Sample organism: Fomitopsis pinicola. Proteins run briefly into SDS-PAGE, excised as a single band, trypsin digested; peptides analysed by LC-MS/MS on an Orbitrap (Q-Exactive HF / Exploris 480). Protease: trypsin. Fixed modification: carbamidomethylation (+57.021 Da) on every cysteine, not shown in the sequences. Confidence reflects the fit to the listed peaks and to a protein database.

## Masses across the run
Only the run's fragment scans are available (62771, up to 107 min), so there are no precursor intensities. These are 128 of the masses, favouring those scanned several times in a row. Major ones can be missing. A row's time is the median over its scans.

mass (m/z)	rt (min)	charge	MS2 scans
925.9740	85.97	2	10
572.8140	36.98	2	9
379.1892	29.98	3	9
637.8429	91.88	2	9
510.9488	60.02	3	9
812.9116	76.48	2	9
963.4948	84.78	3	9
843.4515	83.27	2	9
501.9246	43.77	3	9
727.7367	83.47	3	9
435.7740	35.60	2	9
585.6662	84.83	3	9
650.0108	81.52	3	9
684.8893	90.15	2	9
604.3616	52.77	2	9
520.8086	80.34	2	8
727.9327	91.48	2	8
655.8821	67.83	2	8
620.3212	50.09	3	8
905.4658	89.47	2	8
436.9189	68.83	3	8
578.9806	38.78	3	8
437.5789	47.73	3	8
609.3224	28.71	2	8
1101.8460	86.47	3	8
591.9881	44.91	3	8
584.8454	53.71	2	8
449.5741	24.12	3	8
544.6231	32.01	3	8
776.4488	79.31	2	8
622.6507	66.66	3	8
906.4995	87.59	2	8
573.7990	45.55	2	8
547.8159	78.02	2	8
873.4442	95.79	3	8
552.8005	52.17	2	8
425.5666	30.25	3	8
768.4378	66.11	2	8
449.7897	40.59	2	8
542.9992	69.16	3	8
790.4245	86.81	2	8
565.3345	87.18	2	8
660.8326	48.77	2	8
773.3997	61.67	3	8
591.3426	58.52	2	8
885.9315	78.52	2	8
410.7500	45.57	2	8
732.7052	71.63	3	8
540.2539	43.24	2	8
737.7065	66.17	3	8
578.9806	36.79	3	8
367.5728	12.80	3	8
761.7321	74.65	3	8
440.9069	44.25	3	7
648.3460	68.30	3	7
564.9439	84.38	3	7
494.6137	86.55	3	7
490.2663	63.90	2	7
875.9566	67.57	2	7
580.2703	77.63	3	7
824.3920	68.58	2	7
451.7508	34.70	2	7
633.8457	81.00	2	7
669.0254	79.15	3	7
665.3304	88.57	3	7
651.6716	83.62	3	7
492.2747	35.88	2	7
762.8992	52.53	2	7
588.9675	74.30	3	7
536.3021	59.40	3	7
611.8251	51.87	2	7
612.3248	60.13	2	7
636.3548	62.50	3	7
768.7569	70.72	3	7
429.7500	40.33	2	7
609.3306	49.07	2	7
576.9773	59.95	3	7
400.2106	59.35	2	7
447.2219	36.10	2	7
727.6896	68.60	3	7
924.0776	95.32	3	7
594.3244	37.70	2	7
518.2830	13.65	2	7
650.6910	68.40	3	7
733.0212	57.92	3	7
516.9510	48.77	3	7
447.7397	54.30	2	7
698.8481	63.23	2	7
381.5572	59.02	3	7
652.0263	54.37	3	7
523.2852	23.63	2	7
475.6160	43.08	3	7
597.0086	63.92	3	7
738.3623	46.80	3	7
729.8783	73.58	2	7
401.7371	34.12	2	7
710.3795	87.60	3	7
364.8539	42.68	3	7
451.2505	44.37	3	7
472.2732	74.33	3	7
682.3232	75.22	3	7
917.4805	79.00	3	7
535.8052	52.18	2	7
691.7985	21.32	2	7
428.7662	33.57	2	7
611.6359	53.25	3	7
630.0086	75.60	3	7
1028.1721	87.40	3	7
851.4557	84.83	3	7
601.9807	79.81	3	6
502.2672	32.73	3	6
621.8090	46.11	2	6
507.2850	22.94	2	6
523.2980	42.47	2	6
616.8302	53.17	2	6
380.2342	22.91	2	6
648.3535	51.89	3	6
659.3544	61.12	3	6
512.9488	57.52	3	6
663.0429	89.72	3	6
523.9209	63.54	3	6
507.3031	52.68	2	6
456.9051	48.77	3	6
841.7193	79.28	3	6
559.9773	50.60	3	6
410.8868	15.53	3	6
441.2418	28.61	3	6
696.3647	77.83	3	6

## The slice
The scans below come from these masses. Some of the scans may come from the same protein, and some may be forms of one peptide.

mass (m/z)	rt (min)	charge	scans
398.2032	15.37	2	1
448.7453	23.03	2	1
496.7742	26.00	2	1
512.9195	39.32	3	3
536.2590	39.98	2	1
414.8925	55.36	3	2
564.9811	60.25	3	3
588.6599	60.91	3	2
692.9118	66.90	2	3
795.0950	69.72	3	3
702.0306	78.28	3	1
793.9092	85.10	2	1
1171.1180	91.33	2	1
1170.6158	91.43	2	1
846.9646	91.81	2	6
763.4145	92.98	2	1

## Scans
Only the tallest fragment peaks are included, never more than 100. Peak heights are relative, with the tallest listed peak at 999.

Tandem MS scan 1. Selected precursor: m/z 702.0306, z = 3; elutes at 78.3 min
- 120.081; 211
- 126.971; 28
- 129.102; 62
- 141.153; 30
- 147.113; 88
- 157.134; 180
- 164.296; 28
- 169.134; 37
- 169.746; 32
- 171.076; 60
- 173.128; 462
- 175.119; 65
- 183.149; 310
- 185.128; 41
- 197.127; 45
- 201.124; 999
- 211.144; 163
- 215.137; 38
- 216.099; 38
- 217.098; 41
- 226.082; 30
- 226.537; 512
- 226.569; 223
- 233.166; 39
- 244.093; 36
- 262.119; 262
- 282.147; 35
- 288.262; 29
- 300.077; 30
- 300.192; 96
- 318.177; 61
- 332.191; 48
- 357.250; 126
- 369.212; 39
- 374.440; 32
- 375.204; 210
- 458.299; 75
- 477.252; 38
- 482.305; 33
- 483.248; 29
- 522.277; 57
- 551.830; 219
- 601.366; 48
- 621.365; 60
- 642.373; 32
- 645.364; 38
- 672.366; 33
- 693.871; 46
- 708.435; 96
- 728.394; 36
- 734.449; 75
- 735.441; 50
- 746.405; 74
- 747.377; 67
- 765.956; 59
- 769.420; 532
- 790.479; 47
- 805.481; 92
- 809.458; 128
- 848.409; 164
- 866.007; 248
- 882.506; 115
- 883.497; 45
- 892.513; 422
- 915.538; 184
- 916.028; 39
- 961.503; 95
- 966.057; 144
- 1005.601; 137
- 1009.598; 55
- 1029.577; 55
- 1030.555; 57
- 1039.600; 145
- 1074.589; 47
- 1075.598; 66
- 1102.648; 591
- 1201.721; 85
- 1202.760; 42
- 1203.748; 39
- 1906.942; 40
Fragment assignments:
129.102: y1-H2O
147.113: y1
171.076: b2-H2O
332.191: y3
747.377: y7
848.409: y8
961.503: y9
1074.589: y10
Proposed sequence: STESGIIDQVLITTNAEGQK [weak]
Likely co-fragmented peptide: TVVPISALYTPLK [z=2] - b2 201.124, b3 300.192, y3 357.250, y4 458.299, y5 621.365, y6 734.449, y7 805.481, y8 892.513, y9 1005.601, y11 1201.721

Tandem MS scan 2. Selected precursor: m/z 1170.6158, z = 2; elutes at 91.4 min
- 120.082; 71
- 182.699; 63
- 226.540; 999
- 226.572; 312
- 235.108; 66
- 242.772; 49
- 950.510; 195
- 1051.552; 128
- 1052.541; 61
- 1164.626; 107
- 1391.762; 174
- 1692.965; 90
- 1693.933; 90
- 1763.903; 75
Fragment assignments:
120.082: imm(F)
235.108: b2
950.510: y8
1051.552: y9
1164.626: y10
1391.762: y12
Proposed sequence: SFLDNATSIVQLTPHLGEEIR [strong]

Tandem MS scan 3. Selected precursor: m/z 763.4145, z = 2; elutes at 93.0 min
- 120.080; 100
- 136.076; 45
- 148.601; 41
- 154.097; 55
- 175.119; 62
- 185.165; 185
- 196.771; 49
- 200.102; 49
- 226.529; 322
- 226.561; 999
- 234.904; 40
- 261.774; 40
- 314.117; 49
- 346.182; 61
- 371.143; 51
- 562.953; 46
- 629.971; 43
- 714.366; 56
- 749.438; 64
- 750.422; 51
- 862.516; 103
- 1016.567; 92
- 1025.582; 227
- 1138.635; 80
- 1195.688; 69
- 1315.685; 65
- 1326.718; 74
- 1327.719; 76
Fragment assignments:
120.080: imm(F)
136.076: imm(Y)
175.119: y1
200.102: b2
314.117: b3-NH3
371.143: b4-NH3
749.438: y6
862.516: y7
1025.582: y8
1195.688: y10
1326.718: y11
1327.719: y11 M+1
Proposed sequence: QAMGIYLTNFLVR [very strong]

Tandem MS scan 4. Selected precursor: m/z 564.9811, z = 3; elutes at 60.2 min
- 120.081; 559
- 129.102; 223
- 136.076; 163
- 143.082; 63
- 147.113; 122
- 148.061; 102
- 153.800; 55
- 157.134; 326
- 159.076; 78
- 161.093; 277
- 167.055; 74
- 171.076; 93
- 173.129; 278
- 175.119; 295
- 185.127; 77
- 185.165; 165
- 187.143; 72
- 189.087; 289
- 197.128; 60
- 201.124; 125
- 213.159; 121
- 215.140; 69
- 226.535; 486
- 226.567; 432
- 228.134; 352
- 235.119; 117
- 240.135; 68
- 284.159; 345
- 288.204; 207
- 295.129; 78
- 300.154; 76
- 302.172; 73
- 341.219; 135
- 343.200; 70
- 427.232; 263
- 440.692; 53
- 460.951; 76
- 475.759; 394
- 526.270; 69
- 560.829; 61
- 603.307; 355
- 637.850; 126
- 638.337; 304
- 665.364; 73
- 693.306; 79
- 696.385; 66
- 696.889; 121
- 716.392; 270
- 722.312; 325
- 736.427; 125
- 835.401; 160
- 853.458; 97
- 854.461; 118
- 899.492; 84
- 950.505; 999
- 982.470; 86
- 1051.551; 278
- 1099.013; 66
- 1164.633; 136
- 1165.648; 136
Compared with scan 2, this peptide measures about 647.30 Da lighter. The peaks in common include scan 2's y8, y9 and y10.
Fragment assignments:
161.093: a2
171.076: b2-H2O
173.129: int SI-CO
175.119: y1
185.165: int IV-CO
187.143: int LT-CO
189.087: b2
197.128: int LT-H2O
201.124: int SI
213.159: int IV
215.140: int LT
228.134: int VQ
235.119: int PH
284.159: b3-H2O
288.204: y2
300.154: int LGE
302.172: b3
341.219: int IVQ
343.200: int QLT
427.232: y7²⁺
475.759: y8²⁺
526.270: y9²⁺
603.307: y5
637.850: y11-H2O²⁺
638.337: y11-NH3²⁺
696.385: y12²⁺
716.392: y6
853.458: y7
950.505: y8
1051.551: y9
1164.633: y10
Proposed sequence: TSIVQLTPHLGEEIR [very strong]

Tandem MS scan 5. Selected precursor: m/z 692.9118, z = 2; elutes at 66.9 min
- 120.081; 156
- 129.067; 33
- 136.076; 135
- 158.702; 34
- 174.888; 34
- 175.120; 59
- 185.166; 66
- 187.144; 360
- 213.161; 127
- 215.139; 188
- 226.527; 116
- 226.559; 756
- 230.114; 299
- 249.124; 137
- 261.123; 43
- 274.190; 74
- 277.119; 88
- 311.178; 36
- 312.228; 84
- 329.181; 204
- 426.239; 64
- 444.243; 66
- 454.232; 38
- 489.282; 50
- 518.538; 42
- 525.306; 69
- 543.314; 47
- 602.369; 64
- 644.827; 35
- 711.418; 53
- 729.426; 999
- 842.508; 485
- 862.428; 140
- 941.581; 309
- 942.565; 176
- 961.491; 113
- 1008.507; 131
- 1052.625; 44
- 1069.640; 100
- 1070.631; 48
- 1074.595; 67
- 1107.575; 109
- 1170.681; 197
Fragment assignments:
175.120: y1
185.166: int VL-CO
187.144: a2
213.161: int VL
215.139: b2
230.114: int TQ
329.181: int TQV
426.239: b4-H2O
444.243: b4
525.306: b5-H2O
543.314: b5
711.418: y7-H2O
729.426: y7
842.508: y8
941.581: y9
1052.625: y10-NH3
1069.640: y10
1170.681: y11
Proposed sequence: TITQVLPSAVSLR [very strong]

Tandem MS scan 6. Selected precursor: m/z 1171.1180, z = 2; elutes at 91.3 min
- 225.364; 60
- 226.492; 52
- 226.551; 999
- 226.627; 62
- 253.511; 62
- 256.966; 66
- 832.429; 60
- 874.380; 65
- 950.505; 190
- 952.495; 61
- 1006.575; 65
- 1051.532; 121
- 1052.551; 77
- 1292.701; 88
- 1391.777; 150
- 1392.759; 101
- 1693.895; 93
Fragment assignments:
950.505: y8
1051.532: y9
1292.701: y11
1391.777: y12
Proposed sequence: SFLDNATSIVQLTPHLGEEIR isolated at M+1 [weak]

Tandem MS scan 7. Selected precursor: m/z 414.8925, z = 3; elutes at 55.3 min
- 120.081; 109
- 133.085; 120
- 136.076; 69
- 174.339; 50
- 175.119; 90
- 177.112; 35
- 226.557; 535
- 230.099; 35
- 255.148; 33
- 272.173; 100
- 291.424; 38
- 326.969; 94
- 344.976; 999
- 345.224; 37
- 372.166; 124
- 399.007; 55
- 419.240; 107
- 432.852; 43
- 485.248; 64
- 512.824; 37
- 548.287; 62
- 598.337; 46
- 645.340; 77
Fragment assignments:
120.081: imm(F)
136.076: imm(Y)
175.119: y1
255.148: y2-NH3
272.173: y2
372.166: b3
419.240: y3
485.248: b4
548.287: y4
598.337: b5
645.340: y5
Proposed sequence: YAHLLPEFPR [very strong]

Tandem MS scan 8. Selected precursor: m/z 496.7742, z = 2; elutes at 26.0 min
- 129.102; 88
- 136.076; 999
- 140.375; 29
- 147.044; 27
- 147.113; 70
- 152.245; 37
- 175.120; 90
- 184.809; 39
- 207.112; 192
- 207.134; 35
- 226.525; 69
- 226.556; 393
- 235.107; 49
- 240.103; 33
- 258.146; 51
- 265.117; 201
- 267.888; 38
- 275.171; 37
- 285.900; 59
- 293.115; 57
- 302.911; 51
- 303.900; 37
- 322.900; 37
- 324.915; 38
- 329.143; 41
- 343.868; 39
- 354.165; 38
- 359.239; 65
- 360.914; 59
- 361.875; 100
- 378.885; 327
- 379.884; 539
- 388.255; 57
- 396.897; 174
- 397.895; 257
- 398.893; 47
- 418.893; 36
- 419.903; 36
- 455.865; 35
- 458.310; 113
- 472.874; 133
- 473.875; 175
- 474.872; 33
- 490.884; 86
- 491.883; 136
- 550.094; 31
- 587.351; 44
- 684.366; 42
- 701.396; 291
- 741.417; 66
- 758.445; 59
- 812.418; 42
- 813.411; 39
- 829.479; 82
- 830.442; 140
Fragment assignments:
129.102: y1-H2O
136.076: imm(Y)
147.113: y1
207.112: a2
235.107: b2
258.146: y2-NH3
275.171: y2
329.143: int AQE
388.255: y3
741.417: y6-NH3
758.445: y6
829.479: y7
Proposed sequence: YAQEILQK [very strong]
Likely co-fragmented peptide: YENEVALR [z=2] - y1 175.120, b2 293.115, y3 359.239, y4 458.310, y5 587.351, y6 701.396, y7 830.442

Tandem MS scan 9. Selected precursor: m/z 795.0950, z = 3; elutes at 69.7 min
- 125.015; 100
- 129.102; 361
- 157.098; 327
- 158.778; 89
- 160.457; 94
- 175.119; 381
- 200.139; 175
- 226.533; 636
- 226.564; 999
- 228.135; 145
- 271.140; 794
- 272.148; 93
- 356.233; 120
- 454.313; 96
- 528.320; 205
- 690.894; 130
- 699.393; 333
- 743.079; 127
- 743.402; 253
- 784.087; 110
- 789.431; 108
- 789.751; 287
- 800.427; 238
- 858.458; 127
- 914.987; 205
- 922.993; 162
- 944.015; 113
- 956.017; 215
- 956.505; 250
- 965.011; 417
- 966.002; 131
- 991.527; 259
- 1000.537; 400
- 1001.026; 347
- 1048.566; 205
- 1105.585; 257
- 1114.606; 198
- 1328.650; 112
Fragment assignments:
129.102: a2
157.098: b2
175.119: y1
200.139: int NL-CO
228.135: int NL
271.140: b3
528.320: y9²⁺
690.894: y12-NH3²⁺
699.393: y12²⁺
789.431: parent-NH3³⁺
800.427: y14²⁺
956.017: y17-H2O²⁺
956.505: y17-NH3²⁺
965.011: y17²⁺
991.527: b19²⁺
1000.537: y18²⁺
1048.566: y19-NH3²⁺
1105.585: y20-NH3²⁺
1328.650: b13
Proposed sequence: GVNLATLDSDARDQLALEVARR [strong]

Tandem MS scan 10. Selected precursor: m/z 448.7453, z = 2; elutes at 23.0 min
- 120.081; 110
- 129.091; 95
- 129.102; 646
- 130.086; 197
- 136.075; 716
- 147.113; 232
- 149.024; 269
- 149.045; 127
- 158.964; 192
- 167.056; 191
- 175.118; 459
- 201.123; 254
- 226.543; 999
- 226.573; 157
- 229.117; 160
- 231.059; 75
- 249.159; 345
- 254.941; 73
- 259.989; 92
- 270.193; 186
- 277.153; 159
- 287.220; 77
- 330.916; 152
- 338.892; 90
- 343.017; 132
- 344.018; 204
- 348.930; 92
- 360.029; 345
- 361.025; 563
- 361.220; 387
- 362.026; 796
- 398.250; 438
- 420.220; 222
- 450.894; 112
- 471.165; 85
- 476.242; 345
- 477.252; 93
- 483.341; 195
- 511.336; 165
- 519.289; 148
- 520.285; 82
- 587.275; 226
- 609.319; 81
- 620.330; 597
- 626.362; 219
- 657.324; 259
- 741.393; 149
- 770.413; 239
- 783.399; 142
Fragment assignments:
136.075: imm(Y)
175.118: y1
249.159: a2
277.153: b2
420.220: y4
519.289: y5
620.330: y6
783.399: y7
Proposed sequence: LYTVSTGR [very strong]
Likely co-fragmented peptide: RLQLDDQDSVR [z=3] - b2 270.193, y3 361.220, b3 398.250, y4 476.242, b4 511.336, b5 626.362, b6 741.393

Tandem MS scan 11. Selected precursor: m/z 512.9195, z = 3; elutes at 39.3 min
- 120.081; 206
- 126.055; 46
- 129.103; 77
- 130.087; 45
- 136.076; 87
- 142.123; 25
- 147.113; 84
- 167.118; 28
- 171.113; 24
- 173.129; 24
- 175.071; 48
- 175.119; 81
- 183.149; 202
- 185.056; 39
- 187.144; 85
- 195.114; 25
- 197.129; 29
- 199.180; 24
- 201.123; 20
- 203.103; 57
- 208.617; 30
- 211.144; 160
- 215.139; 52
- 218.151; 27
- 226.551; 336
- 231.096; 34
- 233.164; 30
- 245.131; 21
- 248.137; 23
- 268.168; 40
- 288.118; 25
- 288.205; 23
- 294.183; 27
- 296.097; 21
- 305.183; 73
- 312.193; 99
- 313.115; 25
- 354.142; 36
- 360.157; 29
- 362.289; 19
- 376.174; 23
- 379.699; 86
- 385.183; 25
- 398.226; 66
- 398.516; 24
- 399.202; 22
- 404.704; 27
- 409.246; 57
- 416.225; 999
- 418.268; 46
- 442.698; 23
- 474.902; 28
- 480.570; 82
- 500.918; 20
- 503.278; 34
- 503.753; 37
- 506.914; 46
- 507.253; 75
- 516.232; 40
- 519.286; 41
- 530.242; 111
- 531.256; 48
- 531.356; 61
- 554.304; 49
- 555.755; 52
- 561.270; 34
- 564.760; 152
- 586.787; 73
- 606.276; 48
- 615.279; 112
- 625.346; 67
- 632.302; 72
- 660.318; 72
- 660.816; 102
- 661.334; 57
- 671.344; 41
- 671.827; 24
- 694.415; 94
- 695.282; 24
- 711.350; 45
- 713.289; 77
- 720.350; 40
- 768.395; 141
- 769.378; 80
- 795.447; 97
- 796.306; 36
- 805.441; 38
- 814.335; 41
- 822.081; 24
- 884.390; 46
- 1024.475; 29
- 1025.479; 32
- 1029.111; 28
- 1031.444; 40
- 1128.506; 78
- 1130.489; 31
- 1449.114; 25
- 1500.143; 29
Fragment assignments:
120.081: imm(F)
167.118: a2
175.119: y1
183.149: int PL-CO
187.144: int LT-CO
195.114: b2
197.129: int LT-H2O
208.617: y4²⁺
211.144: int PL
215.139: int LT
245.131: int PF
294.183: int PLT-H2O
312.193: int PLT
354.142: int DHT
360.157: int PFD
376.174: y7-H2O²⁺
385.183: y7²⁺
399.202: y4-NH3
409.246: b4
416.225: y4
442.698: y8²⁺
480.570: y13³⁺
503.753: b9²⁺
506.914: parent-H2O³⁺
507.253: parent-NH3³⁺
516.232: y9²⁺
531.256: y5
555.755: y10-H2O²⁺
561.270: b10²⁺
564.760: y10²⁺
606.276: y11-H2O²⁺
615.279: y11²⁺
632.302: y6
671.344: int PLTPFD
671.827: y12²⁺
711.350: y13-H2O²⁺
713.289: int PFDHTD
720.350: y13²⁺
768.395: b7
884.390: y8
1031.444: y9
1128.506: y10
Proposed sequence: PPLTPFDHTDPGSR [very strong]

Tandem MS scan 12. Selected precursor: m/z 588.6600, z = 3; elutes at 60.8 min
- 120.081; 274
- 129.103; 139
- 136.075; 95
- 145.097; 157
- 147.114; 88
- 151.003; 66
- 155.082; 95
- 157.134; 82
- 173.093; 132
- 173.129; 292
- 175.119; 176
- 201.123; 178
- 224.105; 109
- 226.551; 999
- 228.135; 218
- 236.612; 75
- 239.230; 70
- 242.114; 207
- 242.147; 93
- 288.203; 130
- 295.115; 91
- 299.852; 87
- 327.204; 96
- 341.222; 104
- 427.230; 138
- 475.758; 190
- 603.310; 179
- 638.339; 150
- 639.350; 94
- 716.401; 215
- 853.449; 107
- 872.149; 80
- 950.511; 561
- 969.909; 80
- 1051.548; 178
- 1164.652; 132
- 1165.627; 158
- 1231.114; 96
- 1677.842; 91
Against scan 4, this peptide measures about 71.04 Da heavier. The peaks in common include that scan's y5, y6, y7, y7²⁺, y8, y8²⁺, y9 and y10.
Fragment assignments:
145.097: a2
155.082: b2-H2O
173.093: b2
173.129: int SI-CO
175.119: y1
201.123: int SI
228.135: int VQ
242.114: b3-H2O
288.203: y2
427.230: y7²⁺
475.758: y8²⁺
603.310: y5
638.339: y11-NH3²⁺
716.401: y6
853.449: y7
950.511: y8
1051.548: y9
1164.652: y10
Proposed sequence: ATSIVQLTPHLGEEIR [very strong]

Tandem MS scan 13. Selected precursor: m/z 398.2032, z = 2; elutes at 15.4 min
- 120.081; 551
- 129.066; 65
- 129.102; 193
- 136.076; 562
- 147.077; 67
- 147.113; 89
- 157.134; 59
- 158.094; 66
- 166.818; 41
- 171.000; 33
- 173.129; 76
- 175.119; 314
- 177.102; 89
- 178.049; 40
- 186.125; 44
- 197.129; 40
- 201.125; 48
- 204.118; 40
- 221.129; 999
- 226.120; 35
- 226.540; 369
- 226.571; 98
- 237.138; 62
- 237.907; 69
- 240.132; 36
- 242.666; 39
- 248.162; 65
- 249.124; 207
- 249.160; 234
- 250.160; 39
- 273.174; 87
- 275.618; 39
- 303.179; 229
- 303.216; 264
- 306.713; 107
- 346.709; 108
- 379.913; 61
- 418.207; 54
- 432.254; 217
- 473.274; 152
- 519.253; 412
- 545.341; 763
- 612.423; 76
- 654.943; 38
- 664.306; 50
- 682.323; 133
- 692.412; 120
Fragment assignments:
136.076: imm(Y)
158.094: y1-NH3
175.119: y1
249.160: a2
303.179: y3
418.207: y4
519.253: y5
664.306: y6-H2O
682.323: y6
Proposed sequence: LYTDAGR [very strong]

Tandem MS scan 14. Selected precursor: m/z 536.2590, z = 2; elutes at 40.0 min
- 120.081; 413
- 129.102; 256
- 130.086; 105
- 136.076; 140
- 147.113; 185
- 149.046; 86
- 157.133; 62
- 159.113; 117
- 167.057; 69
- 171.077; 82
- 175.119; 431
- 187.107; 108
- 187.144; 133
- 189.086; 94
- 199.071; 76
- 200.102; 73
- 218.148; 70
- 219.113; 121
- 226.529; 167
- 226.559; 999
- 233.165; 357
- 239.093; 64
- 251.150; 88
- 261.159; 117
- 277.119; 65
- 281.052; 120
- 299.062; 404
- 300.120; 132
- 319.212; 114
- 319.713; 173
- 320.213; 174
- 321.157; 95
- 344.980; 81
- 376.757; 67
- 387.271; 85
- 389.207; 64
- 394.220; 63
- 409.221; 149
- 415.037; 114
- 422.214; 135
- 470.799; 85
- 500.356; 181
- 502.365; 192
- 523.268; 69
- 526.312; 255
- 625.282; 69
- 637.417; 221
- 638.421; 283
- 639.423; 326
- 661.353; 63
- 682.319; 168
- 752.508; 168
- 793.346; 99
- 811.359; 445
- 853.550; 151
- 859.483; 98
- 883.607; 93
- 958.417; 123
Fragment assignments:
120.081: imm(F)
136.076: imm(Y)
175.119: y1
233.165: a2
261.159: b2
321.157: y2-NH3
409.221: y3
682.319: y6
793.346: y7-H2O
811.359: y7
958.417: y8
Proposed sequence: LFEASDAYR [very strong]

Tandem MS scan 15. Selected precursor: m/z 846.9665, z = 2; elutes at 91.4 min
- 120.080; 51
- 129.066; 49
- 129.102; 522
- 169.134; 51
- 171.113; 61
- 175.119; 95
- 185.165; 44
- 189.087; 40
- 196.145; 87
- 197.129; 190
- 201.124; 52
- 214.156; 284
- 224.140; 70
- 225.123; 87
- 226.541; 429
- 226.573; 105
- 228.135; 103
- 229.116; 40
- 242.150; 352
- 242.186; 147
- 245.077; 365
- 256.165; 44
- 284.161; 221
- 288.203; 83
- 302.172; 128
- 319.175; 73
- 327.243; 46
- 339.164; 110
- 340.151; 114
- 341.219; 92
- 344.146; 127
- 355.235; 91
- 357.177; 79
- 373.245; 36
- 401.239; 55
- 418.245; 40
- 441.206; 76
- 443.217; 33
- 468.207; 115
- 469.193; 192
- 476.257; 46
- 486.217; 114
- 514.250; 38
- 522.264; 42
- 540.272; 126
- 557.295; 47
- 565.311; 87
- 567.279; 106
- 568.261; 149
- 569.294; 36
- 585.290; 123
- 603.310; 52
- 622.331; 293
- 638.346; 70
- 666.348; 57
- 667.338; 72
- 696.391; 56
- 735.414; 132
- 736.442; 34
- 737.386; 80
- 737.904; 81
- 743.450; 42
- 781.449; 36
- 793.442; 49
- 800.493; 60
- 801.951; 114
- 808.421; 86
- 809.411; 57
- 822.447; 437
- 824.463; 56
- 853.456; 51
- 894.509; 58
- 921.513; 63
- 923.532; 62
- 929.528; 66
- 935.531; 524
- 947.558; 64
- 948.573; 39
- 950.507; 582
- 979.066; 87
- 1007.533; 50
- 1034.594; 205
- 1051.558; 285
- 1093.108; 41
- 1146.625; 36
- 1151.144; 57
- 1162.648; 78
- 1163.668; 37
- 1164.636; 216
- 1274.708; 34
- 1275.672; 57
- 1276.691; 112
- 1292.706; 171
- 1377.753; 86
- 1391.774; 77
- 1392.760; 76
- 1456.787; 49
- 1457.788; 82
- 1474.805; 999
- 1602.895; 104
Same neutral mass as scan 4, in a different charge state, but 31 min later. Shared peaks include that scan's y1, y2, y5, y7, y8, y9, y10 and y12²⁺.
Fragment assignments:
175.119: y1
189.087: b2
284.161: b3-H2O
288.203: y2
302.172: b3
341.219: int IVQ
373.245: a4
401.239: b4
585.290: y5-H2O
603.310: y5
638.346: y11-NH3²⁺
696.391: y12²⁺
853.456: y7
950.507: y8
1051.558: y9
1146.625: y10-H2O
1164.636: y10
1274.708: y11-H2O
1275.672: y11-NH3
1276.691: b12
1292.706: y11
1391.774: y12
Proposed sequence: TSIVQLTPHLGEEIR [very strong]

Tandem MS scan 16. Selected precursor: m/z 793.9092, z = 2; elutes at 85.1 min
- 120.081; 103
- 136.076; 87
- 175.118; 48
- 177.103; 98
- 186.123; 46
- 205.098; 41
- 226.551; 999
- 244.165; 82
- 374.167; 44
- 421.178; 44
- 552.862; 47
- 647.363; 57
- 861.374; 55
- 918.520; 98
Fragment assignments:
120.081: imm(F)
136.076: imm(Y)
177.103: a2
205.098: b2
244.165: y2
421.178: b4
918.520: y8
Proposed sequence: GFDTFTPISTYIPK [strong]

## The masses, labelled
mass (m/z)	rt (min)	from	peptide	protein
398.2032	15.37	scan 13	LYTDAGR	DNA-directed RNA polymerase subunit beta (S8EE63)
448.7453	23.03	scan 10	LYTVSTGR	DNA-directed RNA polymerase subunit beta (S8EE63)
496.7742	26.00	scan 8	YAQEILQK	DNA-directed RNA polymerase subunit beta (S8EE63)
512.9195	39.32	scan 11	PPLTPFDHTDPGSR	TauD/TfdA-like domain-containing protein (S8FT35)
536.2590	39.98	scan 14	LFEASDAYR	DNA-directed RNA polymerase subunit beta (S8EE63)
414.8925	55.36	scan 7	YAHLLPEFPR	TauD/TfdA-like domain-containing protein (S8FT35)
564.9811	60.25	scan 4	TSIVQLTPHLGEEIR	TauD/TfdA-like domain-containing protein (S8FT35)
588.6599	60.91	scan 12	ATSIVQLTPHLGEEIR	TauD/TfdA-like domain-containing protein (S8FT35)
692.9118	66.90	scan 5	TITQVLPSAVSLR	TauD/TfdA-like domain-containing protein (S8FT35)
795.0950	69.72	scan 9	GVNLATLDSDARDQLALEVARR	TauD/TfdA-like domain-containing protein (S8FT35)
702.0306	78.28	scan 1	STESGIIDQVLITTNAEGQK (uncertain)	DNA-directed RNA polymerase subunit beta (S8EE63), if the peptide is right
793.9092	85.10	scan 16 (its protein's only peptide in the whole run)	GFDTFTPISTYIPK	Fumarylacetoacetase-like C-terminal domain-containing protein (S8EZ30) (rests on one peptide)
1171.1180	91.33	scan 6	SFLDNATSIVQLTPHLGEEIR isolated at M+1 (uncertain)	TauD/TfdA-like domain-containing protein (S8FT35), if the peptide is right
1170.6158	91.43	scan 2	SFLDNATSIVQLTPHLGEEIR	TauD/TfdA-like domain-containing protein (S8FT35)
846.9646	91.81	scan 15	TSIVQLTPHLGEEIR	TauD/TfdA-like domain-containing protein (S8FT35)
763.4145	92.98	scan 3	QAMGIYLTNFLVR	DNA-directed RNA polymerase subunit beta (S8EE63)

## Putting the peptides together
- Scans 2, 4, 5, 7, 9, 11, 12 and 15: 7 peptides of TauD/TfdA-like domain-containing protein (FOMPIDRAFT_1046262, S8FT35, Fomitopsis schrenkii). These scans cover residues 7-19, 39-48, 53-66 and 75-117 of its 380 residues. Scan 6 may belong here too.
- Scans 3, 8, 10, 13 and 14: 5 peptides of DNA-directed RNA polymerase subunit beta (FOMPIDRAFT_100215, S8EE63, Fomitopsis schrenkii). These scans cover residues 362-369, 636-642, 778-790, 1153-1161 and 1217-1224 of its 1227 residues. Scan 1 may belong here too.